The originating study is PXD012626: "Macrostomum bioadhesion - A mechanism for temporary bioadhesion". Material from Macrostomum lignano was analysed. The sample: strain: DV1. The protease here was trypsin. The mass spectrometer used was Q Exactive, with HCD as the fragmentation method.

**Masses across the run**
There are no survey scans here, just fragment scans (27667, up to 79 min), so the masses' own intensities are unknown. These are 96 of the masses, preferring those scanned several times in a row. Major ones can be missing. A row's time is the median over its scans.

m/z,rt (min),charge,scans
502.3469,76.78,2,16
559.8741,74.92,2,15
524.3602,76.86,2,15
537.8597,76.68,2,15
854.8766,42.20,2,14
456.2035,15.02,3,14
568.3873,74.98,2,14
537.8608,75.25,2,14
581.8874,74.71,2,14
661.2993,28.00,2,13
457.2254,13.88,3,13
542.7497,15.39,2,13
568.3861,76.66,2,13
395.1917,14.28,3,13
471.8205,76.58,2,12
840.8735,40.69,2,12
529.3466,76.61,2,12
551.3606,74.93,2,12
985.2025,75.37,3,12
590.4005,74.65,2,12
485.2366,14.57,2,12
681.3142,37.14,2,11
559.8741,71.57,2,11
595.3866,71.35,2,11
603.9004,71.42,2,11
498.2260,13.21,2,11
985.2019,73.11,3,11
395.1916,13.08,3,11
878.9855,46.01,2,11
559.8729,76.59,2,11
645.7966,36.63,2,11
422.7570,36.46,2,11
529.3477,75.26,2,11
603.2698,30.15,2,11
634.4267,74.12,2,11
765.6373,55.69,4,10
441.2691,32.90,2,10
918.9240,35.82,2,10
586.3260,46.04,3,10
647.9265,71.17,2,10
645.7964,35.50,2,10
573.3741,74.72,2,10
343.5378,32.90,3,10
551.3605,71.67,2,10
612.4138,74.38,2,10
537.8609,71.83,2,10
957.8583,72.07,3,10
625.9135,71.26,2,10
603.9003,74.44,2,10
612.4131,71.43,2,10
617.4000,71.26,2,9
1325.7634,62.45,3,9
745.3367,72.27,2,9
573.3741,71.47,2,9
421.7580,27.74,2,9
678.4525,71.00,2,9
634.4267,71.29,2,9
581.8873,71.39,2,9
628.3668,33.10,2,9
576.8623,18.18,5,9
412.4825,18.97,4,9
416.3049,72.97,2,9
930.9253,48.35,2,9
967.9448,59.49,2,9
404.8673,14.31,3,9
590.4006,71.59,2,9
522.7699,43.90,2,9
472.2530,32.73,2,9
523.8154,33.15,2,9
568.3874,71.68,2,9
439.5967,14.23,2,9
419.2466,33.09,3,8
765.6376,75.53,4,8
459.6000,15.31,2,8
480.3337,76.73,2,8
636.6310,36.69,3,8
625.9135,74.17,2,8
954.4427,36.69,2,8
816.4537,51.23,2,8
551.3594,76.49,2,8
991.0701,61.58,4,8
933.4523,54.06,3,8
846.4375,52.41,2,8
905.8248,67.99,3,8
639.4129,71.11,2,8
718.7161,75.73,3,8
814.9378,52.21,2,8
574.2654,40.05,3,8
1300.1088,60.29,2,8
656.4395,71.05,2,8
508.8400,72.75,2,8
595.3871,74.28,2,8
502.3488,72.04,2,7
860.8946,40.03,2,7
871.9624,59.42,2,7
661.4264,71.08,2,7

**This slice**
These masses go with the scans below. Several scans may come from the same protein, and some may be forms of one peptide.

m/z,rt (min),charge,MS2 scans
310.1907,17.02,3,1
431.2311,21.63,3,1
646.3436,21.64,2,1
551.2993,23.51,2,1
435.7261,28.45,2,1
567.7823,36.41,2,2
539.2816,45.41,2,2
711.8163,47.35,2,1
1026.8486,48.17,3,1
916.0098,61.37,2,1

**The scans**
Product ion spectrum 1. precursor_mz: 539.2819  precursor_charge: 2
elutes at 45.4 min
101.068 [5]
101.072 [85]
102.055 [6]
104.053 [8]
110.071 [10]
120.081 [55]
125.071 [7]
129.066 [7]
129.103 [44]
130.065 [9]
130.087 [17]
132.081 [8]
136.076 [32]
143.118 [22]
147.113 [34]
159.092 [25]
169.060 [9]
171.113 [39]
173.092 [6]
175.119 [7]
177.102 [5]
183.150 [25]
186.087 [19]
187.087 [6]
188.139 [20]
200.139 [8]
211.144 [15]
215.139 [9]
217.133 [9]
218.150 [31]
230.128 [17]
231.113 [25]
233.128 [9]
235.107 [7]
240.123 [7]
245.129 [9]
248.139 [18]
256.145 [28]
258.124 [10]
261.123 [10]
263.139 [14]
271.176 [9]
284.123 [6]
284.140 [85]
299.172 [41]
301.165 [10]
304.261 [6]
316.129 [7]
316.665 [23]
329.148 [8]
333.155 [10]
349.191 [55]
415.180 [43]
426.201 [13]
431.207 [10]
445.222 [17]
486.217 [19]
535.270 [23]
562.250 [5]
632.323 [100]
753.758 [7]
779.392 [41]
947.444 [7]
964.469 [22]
Explained peaks: 147.113 [y_1] | 218.150 [y_2] | 349.191 [y_3] | 535.270 [y_4] | 632.323 [y_5] | 316.665 [y_5(2+)] | 779.392 [y_6] | 964.469 [y_8] | 171.113 [b_2] | 299.172 [b_3] | 129.103 [y_1-H2O] | 130.087 [y_1-NH3] | 200.139 [y_2-H2O] | 947.444 [y_8-NH3] | 143.118 [a_2] | 271.176 [a_3] | 186.087 [GQ internal] | 217.133 [FP-CO internal] | 245.129 [FP internal] | 256.145 [PW-CO internal] | 284.140 [PW internal] | 333.155 [GQF internal] | 415.180 [PWM internal] | 431.207 [FPW internal] | 486.217 [PWMA internal] | 562.250 [FPWM internal] | 101.072 [imm Q] | 104.053 [imm M] | 120.081 [imm F] | 159.092 [imm W]
Top hit: LGQFPWMAK, 99%
Protein: Peptidase S1 domain-containing protein (BOX15_Mlig007235g4, A0A267FJZ0)

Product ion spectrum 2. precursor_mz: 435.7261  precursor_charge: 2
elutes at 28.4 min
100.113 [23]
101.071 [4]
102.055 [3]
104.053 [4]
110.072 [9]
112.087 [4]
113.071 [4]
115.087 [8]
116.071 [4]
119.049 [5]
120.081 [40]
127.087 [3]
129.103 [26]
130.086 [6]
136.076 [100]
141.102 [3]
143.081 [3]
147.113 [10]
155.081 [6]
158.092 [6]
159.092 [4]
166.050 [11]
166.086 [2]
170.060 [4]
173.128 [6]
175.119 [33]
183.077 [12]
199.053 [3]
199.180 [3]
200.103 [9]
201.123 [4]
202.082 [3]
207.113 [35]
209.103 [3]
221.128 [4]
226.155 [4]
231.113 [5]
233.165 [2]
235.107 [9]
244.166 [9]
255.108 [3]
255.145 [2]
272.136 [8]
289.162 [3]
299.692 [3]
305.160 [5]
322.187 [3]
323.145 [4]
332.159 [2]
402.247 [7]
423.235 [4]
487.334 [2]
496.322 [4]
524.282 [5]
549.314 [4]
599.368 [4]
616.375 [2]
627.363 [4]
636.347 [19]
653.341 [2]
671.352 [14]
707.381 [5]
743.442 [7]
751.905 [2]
Explained peaks: 175.119 [y_1] | 289.162 [y_2] | 402.247 [y_3] | 549.314 [y_4] | 636.347 [y_5] | 707.381 [y_6] | 235.107 [b_2] | 158.092 [y_1-NH3] | 272.136 [y_2-NH3] | 207.113 [a_2] | 112.087 [imm R-NH3] | 120.081 [imm F] | 136.076 [imm Y]
Top hit: YASFINR, 95%
Protein: Peptidase S1 domain-containing protein (BOX15_Mlig007235g4, A0A267FJZ0)

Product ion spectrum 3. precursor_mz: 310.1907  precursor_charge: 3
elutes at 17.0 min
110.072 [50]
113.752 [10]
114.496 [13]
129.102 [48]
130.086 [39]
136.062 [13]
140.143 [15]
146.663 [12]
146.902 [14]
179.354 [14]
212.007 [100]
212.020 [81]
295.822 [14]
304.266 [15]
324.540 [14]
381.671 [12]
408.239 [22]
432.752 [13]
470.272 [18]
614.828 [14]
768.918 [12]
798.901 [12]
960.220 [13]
Explained peaks: none
Top hit: no peptide assigned

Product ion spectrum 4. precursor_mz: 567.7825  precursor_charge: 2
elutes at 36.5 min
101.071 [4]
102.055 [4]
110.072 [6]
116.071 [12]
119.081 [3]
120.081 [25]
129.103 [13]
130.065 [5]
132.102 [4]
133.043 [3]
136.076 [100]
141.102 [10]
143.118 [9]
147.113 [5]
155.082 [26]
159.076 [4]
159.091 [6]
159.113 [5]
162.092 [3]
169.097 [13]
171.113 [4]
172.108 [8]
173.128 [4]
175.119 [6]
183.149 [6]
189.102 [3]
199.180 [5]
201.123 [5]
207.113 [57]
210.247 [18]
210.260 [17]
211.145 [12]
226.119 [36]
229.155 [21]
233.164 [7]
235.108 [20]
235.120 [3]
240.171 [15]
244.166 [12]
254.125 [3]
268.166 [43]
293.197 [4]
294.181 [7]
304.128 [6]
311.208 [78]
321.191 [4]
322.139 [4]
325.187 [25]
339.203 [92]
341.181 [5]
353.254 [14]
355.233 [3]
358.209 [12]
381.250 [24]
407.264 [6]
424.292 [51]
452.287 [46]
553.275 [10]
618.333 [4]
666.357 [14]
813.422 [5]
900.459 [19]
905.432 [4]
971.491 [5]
Relative to scan 2, the neutral mass is about 264.11 Da heavier. Shared peaks include that scan's b_2. Moved by the same mass: that scan's y_2 to 553.275 (y_4 here), y_3 to 666.357 (y_5 here), y_4 to 813.422 (y_6 here), y_5 to 900.459 (y_7 here), y_6 to 971.491 (y_8 here).
Explained peaks: 553.275 [y_4] | 666.357 [y_5] | 813.422 [y_6] | 900.459 [y_7] | 971.491 [y_8] | 235.108 [b_2] | 322.139 [b_3] | 102.055 [y_1-H2O] | 304.128 [b_3-H2O] | 207.113 [a_2] | 120.081 [imm F] | 136.076 [imm Y]
Top hit: YASFINRYT, 98%
Protein: Peptidase S1 domain-containing protein (BOX15_Mlig007235g4, A0A267FJZ0)

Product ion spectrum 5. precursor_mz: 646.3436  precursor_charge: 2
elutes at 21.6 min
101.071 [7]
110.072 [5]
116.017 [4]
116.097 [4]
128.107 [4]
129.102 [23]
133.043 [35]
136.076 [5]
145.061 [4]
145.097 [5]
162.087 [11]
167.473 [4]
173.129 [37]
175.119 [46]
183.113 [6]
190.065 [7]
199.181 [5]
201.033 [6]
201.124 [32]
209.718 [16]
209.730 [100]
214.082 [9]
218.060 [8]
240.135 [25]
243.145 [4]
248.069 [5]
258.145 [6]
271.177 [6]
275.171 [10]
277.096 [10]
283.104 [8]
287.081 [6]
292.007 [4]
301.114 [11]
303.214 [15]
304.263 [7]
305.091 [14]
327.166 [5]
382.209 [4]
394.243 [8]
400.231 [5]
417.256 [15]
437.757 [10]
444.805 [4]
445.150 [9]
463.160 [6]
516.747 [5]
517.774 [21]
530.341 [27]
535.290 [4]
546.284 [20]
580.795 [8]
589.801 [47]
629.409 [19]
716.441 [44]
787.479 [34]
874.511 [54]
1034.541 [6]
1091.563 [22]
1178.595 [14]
Explained peaks: 175.119 [y_1] | 303.214 [y_2] | 417.256 [y_3] | 530.341 [y_4] | 629.409 [y_5] | 716.441 [y_6] | 787.479 [y_7] | 394.243 [y_7(2+)] | 874.511 [y_8] | 437.757 [y_8(2+)] | 1034.541 [y_9] | 517.774 [y_9(2+)] | 1091.563 [y_10] | 546.284 [y_10(2+)] | 1178.595 [y_11] | 589.801 [y_11(2+)] | 201.124 [b_2] | 258.145 [b_3] | 400.231 [y_3-NH3] | 580.795 [y_11-H2O(2+)] | 183.113 [b_2-H2O] | 240.135 [b_3-H2O] | 173.129 [a_2] | 145.061 [SG internal] | 190.065 [GC(+57.02)-CO internal] | 218.060 [GC(+57.02) internal] | 243.145 [NK internal] | 248.069 [C(+57.02)S internal] | 287.081 [SGC(+57.02)-H2O internal] | 305.091 [SGC(+57.02) internal] | 133.043 [imm C(cam)]
Top hit: ISGC(+57.02)SASVLNKR, 99%
Protein: Peptidase S1 domain-containing protein (BOX15_Mlig007235g4, A0A267FJZ0)

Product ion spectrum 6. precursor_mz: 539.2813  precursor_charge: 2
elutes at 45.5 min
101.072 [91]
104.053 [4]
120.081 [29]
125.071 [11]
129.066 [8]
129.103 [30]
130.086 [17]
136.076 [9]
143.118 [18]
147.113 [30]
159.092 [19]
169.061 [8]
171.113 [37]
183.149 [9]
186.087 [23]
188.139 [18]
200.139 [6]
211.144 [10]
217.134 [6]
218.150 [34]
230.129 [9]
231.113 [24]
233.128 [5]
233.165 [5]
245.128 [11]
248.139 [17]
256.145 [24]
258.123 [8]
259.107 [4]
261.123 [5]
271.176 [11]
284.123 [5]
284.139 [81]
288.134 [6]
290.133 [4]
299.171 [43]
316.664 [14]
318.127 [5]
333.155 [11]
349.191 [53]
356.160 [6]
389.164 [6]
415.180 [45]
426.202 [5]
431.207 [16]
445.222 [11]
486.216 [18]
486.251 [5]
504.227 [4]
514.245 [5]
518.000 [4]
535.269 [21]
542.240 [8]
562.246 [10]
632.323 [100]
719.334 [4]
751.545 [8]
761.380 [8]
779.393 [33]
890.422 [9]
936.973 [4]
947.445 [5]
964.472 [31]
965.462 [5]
Same precursor as scan 1 and at about the same time. The peaks in common include that scan's y_1, y_2, y_3, y_4, y_5, y_5(2+), y_6 and y_8.
Explained peaks: 147.113 [y_1] | 218.150 [y_2] | 349.191 [y_3] | 535.269 [y_4] | 632.323 [y_5] | 316.664 [y_5(2+)] | 779.393 [y_6] | 964.472 [y_8] | 171.113 [b_2] | 299.171 [b_3] | 129.103 [y_1-H2O] | 130.086 [y_1-NH3] | 200.139 [y_2-H2O] | 890.422 [y_7-NH3] | 947.445 [y_8-NH3] | 143.118 [a_2] | 271.176 [a_3] | 186.087 [GQ internal] | 217.134 [FP-CO internal] | 245.128 [FP internal] | 256.145 [PW-CO internal] | 284.139 [PW internal] | 290.133 [WM-CO internal] | 318.127 [WM internal] | 333.155 [GQF internal] | 389.164 [WMA internal] | 415.180 [PWM internal] | 431.207 [FPW internal] | 486.216 [PWMA internal] | 562.246 [FPWM internal] | 101.072 [imm Q] | 104.053 [imm M] | 120.081 [imm F] | 159.092 [imm W]
Top hit: LGQFPWMAK, 99%
Protein: Peptidase S1 domain-containing protein (BOX15_Mlig007235g4, A0A267FJZ0)

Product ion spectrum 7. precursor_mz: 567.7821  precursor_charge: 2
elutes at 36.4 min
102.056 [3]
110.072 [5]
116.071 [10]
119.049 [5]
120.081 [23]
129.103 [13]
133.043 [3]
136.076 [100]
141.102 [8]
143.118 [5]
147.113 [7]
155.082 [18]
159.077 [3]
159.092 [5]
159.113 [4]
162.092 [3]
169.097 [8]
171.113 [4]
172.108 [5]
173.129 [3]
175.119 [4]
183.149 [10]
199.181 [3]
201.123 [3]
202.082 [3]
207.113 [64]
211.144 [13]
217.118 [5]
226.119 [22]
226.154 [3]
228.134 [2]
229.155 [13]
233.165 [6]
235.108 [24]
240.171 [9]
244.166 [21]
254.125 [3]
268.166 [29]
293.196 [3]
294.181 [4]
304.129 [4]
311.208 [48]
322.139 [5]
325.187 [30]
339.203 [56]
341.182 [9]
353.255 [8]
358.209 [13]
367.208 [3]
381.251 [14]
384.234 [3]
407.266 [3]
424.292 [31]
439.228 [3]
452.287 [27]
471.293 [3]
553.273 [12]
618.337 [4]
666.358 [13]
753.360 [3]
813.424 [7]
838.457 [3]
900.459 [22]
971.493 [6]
The same precursor as scan 4 and at about the same time. Recurring here: scan 4's b_2, b_3, y_4, y_5, y_6, y_7 and y_8.
Explained peaks: 439.228 [y_3] | 553.273 [y_4] | 666.358 [y_5] | 813.424 [y_6] | 900.459 [y_7] | 971.493 [y_8] | 235.108 [b_2] | 322.139 [b_3] | 102.056 [y_1-H2O] | 304.129 [b_3-H2O] | 207.113 [a_2] | 384.234 [INR internal] | 120.081 [imm F] | 136.076 [imm Y]
Top hit: YASFINRYT, 99%
Protein: Peptidase S1 domain-containing protein (BOX15_Mlig007235g4, A0A267FJZ0)

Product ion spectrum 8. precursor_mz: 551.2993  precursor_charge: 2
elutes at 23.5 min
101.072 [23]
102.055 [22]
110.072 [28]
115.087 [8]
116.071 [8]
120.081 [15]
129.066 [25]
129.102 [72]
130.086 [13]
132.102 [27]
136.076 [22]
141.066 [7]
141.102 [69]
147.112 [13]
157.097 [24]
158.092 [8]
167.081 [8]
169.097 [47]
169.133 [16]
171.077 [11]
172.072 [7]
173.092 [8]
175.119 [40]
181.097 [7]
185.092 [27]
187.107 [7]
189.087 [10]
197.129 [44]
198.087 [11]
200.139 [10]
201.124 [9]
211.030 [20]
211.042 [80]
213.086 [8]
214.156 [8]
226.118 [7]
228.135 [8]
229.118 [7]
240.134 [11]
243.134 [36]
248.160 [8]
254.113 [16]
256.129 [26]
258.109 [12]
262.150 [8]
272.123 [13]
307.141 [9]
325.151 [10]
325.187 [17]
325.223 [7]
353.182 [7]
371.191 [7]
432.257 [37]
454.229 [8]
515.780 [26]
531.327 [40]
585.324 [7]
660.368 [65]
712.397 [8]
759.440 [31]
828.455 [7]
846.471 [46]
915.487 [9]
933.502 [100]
Explained peaks: 175.119 [y_1] | 432.257 [y_4] | 531.327 [y_5] | 660.368 [y_6] | 759.440 [y_7] | 846.471 [y_8] | 933.502 [y_9] | 515.780 [y_10(2+)] | 169.097 [b_2] | 256.129 [b_3] | 158.092 [y_1-NH3] | 828.455 [y_8-H2O] | 915.487 [y_9-H2O] | 325.151 [b_4-H2O] | 141.102 [a_2] | 228.135 [a_3] | 129.102 [VG-CO internal] | 157.097 [VG internal] | 167.081 [PS-H2O internal] | 185.092 [PS internal] | 187.107 [SV internal] | 201.124 [TV internal] | 229.118 [VE internal] | 254.113 [PSS-H2O internal] | 272.123 [PSS internal] | 371.191 [PSSV internal] | 102.055 [imm E]
Top hit: APSSVEVGTVR, 99%
Protein: Peptidase S1 domain-containing protein (BOX15_Mlig007235g4, A0A267FJZ0)

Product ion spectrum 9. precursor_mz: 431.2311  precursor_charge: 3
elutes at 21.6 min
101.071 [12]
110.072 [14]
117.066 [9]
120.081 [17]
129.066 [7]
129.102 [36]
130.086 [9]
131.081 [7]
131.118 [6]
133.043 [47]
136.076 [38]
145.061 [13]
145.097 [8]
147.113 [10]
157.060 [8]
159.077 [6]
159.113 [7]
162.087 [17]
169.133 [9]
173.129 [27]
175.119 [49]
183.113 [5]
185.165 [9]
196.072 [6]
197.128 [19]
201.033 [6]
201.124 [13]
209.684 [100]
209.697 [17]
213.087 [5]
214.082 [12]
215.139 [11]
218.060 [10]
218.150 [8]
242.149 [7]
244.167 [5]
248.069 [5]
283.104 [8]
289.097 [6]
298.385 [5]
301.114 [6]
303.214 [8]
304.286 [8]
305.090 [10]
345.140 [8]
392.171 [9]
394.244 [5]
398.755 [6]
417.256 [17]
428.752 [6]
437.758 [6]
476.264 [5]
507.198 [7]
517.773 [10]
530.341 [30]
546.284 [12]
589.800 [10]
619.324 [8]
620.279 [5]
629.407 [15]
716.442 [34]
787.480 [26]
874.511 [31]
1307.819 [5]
Same neutral mass as scan 5, in a different charge state and at about the same time. Recurring here: scan 5's y_6, y_7, y_7(2+), y_8, y_8(2+), y_9(2+), y_10(2+) and y_11(2+).
Explained peaks: 175.119 [y_1] | 303.214 [y_2] | 417.256 [y_3] | 530.341 [y_4] | 629.407 [y_5] | 716.442 [y_6] | 787.480 [y_7] | 394.244 [y_7(2+)] | 874.511 [y_8] | 437.758 [y_8(2+)] | 517.773 [y_9(2+)] | 546.284 [y_10(2+)] | 589.800 [y_11(2+)] | 201.124 [b_2] | 428.752 [y_8-H2O(2+)] | 183.113 [b_2-H2O] | 173.129 [a_2] | 305.090 [SGC(+57.02) internal] | 133.043 [imm C(cam)]
Top hit: ISGC(+57.02)SASVLNKR, 99%
Protein: Peptidase S1 domain-containing protein (BOX15_Mlig007235g4, A0A267FJZ0)

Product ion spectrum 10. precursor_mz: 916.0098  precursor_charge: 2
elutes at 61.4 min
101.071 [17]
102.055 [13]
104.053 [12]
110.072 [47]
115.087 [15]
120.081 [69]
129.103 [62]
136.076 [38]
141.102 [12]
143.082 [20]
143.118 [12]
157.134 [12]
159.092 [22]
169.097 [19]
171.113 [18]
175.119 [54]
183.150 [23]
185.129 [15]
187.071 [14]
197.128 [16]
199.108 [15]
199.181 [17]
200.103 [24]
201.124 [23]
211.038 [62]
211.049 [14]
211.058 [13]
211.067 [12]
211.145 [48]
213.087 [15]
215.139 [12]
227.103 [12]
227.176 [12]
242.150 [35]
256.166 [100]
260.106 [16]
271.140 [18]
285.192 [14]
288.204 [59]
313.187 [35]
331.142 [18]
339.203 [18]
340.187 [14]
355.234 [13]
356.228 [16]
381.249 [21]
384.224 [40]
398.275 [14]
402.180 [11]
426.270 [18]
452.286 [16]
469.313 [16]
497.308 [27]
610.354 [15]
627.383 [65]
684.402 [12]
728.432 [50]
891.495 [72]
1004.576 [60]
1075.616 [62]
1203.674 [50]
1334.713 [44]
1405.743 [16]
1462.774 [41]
Explained peaks: 175.119 [y_1] | 288.204 [y_2] | 627.383 [y_5] | 728.432 [y_6] | 891.495 [y_7] | 1004.576 [y_8] | 1075.616 [y_9] | 1203.674 [y_10] | 1334.713 [y_11] | 1405.743 [y_12] | 1462.774 [y_13] | 143.082 [b_2] | 256.166 [b_3] | 426.270 [b_5] | 497.308 [b_6] | 610.354 [y_5-NH3] | 115.087 [a_2] | 398.275 [a_5] | 469.313 [a_6] | 143.118 [LG-CO internal] | 157.134 [AL-CO internal] | 171.113 [LG internal] | 183.150 [PL-CO internal] | 185.129 [AL internal] | 199.108 [TP internal] | 199.181 [LL-CO internal] | 200.103 [QA internal] | 211.145 [PL internal] | 227.176 [LL internal] | 242.150 [LGA internal] | 260.106 [MQ internal] | 313.187 [QAL internal] | 331.142 [AMQ internal] | 340.187 [PLE internal] | 355.234 [ALLG internal] | 402.180 [AMQA internal] | 101.071 [imm Q] | 102.055 [imm E] | 104.053 [imm M] | 136.076 [imm Y]
Top hit: AALLGAMQALYTPLELR, 99%
Protein: Uncharacterized protein (BOX15_Mlig030939g1, A0A267EEY4)

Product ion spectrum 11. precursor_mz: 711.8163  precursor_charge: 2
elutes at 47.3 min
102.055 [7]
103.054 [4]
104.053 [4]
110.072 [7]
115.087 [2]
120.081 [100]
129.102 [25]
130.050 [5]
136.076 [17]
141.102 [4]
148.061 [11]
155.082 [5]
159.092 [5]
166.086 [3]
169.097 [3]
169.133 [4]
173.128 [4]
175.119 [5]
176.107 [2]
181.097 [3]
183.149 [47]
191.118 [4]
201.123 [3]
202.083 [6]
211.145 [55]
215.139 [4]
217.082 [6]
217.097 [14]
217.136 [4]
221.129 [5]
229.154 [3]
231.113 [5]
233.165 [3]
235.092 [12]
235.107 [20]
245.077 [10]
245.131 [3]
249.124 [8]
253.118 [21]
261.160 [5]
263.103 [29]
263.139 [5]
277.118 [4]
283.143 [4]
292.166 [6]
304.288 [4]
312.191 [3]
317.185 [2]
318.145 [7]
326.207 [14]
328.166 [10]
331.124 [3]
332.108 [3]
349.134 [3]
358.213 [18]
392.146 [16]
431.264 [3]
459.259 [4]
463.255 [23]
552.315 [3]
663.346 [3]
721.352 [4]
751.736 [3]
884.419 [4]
Explained peaks: none
Top hit: none found

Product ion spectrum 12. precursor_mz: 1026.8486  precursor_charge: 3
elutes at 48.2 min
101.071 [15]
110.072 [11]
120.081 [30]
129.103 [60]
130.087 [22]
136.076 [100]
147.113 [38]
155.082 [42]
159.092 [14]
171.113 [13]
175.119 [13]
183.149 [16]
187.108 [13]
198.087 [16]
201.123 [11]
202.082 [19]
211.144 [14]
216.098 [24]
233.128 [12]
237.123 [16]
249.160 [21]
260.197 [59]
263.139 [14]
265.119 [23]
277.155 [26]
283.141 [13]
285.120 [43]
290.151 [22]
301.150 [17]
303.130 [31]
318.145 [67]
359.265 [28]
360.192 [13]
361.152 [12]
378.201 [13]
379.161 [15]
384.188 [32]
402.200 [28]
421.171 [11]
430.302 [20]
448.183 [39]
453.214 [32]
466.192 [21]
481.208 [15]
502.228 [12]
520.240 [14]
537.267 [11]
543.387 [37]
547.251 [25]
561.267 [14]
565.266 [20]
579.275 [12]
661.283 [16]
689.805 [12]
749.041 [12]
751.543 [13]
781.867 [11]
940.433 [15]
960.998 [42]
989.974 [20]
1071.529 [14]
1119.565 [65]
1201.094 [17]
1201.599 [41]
Explained peaks: 147.113 [y_1] | 260.197 [y_2] | 359.265 [y_3] | 430.302 [y_4] | 543.387 [y_5] | 960.998 [y_18(2+)] | 1119.565 [y_21(2+)] | 1201.094 [y_22(2+)] | 187.108 [b_2] | 301.150 [b_3] | 402.200 [b_4] | 565.266 [b_5] | 129.103 [y_1-H2O] | 130.087 [y_1-NH3] | 283.141 [b_3-H2O] | 384.188 [b_4-H2O] | 547.251 [b_5-H2O] | 537.267 [a_5] | 202.082 [GSG internal] | 285.120 [SNT-H2O internal] | 303.130 [SNT internal] | 318.145 [YPG internal] | 360.192 [TYI-H2O internal] | 361.152 [NTY-H2O internal] | 378.201 [TYI internal] | 379.161 [NTY internal] | 466.192 [SNTY internal] | 481.208 [YPGY internal] | 136.076 [imm Y] | 1201.599 [y_22(2+) M+1]
Top hit: VSNTYIYPGYPTGSGC(+57.02)AVVRDYDLAVLK, 90%
Protein: Peptidase S1 domain-containing protein (BOX15_Mlig007235g4, A0A267FJZ0)

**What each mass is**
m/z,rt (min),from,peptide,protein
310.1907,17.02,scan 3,unknown,-
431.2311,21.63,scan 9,ISGC(+57.02)SASVLNKR,Peptidase S1 domain-containing protein (A0A267FJZ0)
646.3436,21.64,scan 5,ISGC(+57.02)SASVLNKR,Peptidase S1 domain-containing protein (A0A267FJZ0)
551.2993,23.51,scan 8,APSSVEVGTVR,Peptidase S1 domain-containing protein (A0A267FJZ0)
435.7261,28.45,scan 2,YASFINR,Peptidase S1 domain-containing protein (A0A267FJZ0)
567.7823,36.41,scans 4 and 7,YASFINRYT,Peptidase S1 domain-containing protein (A0A267FJZ0)
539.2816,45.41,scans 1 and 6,LGQFPWMAK,Peptidase S1 domain-containing protein (A0A267FJZ0)
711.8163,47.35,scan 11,unknown,-
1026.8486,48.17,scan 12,VSNTYIYPGYPTGSGC(+57.02)AVVRDYDLAVLK,Peptidase S1 domain-containing protein (A0A267FJZ0)
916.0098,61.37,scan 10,AALLGAMQALYTPLELR,Uncharacterized protein (A0A267EEY4)

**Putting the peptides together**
- Scans 1, 2, 4, 5, 6, 7, 8, 9 and 12: 6 peptides of Peptidase S1 domain-containing protein (BOX15_Mlig007235g4, A0A267FJZ0). These scans cover residues 58-78, 91-101, 110-137 and 246-254 of its 254 residues.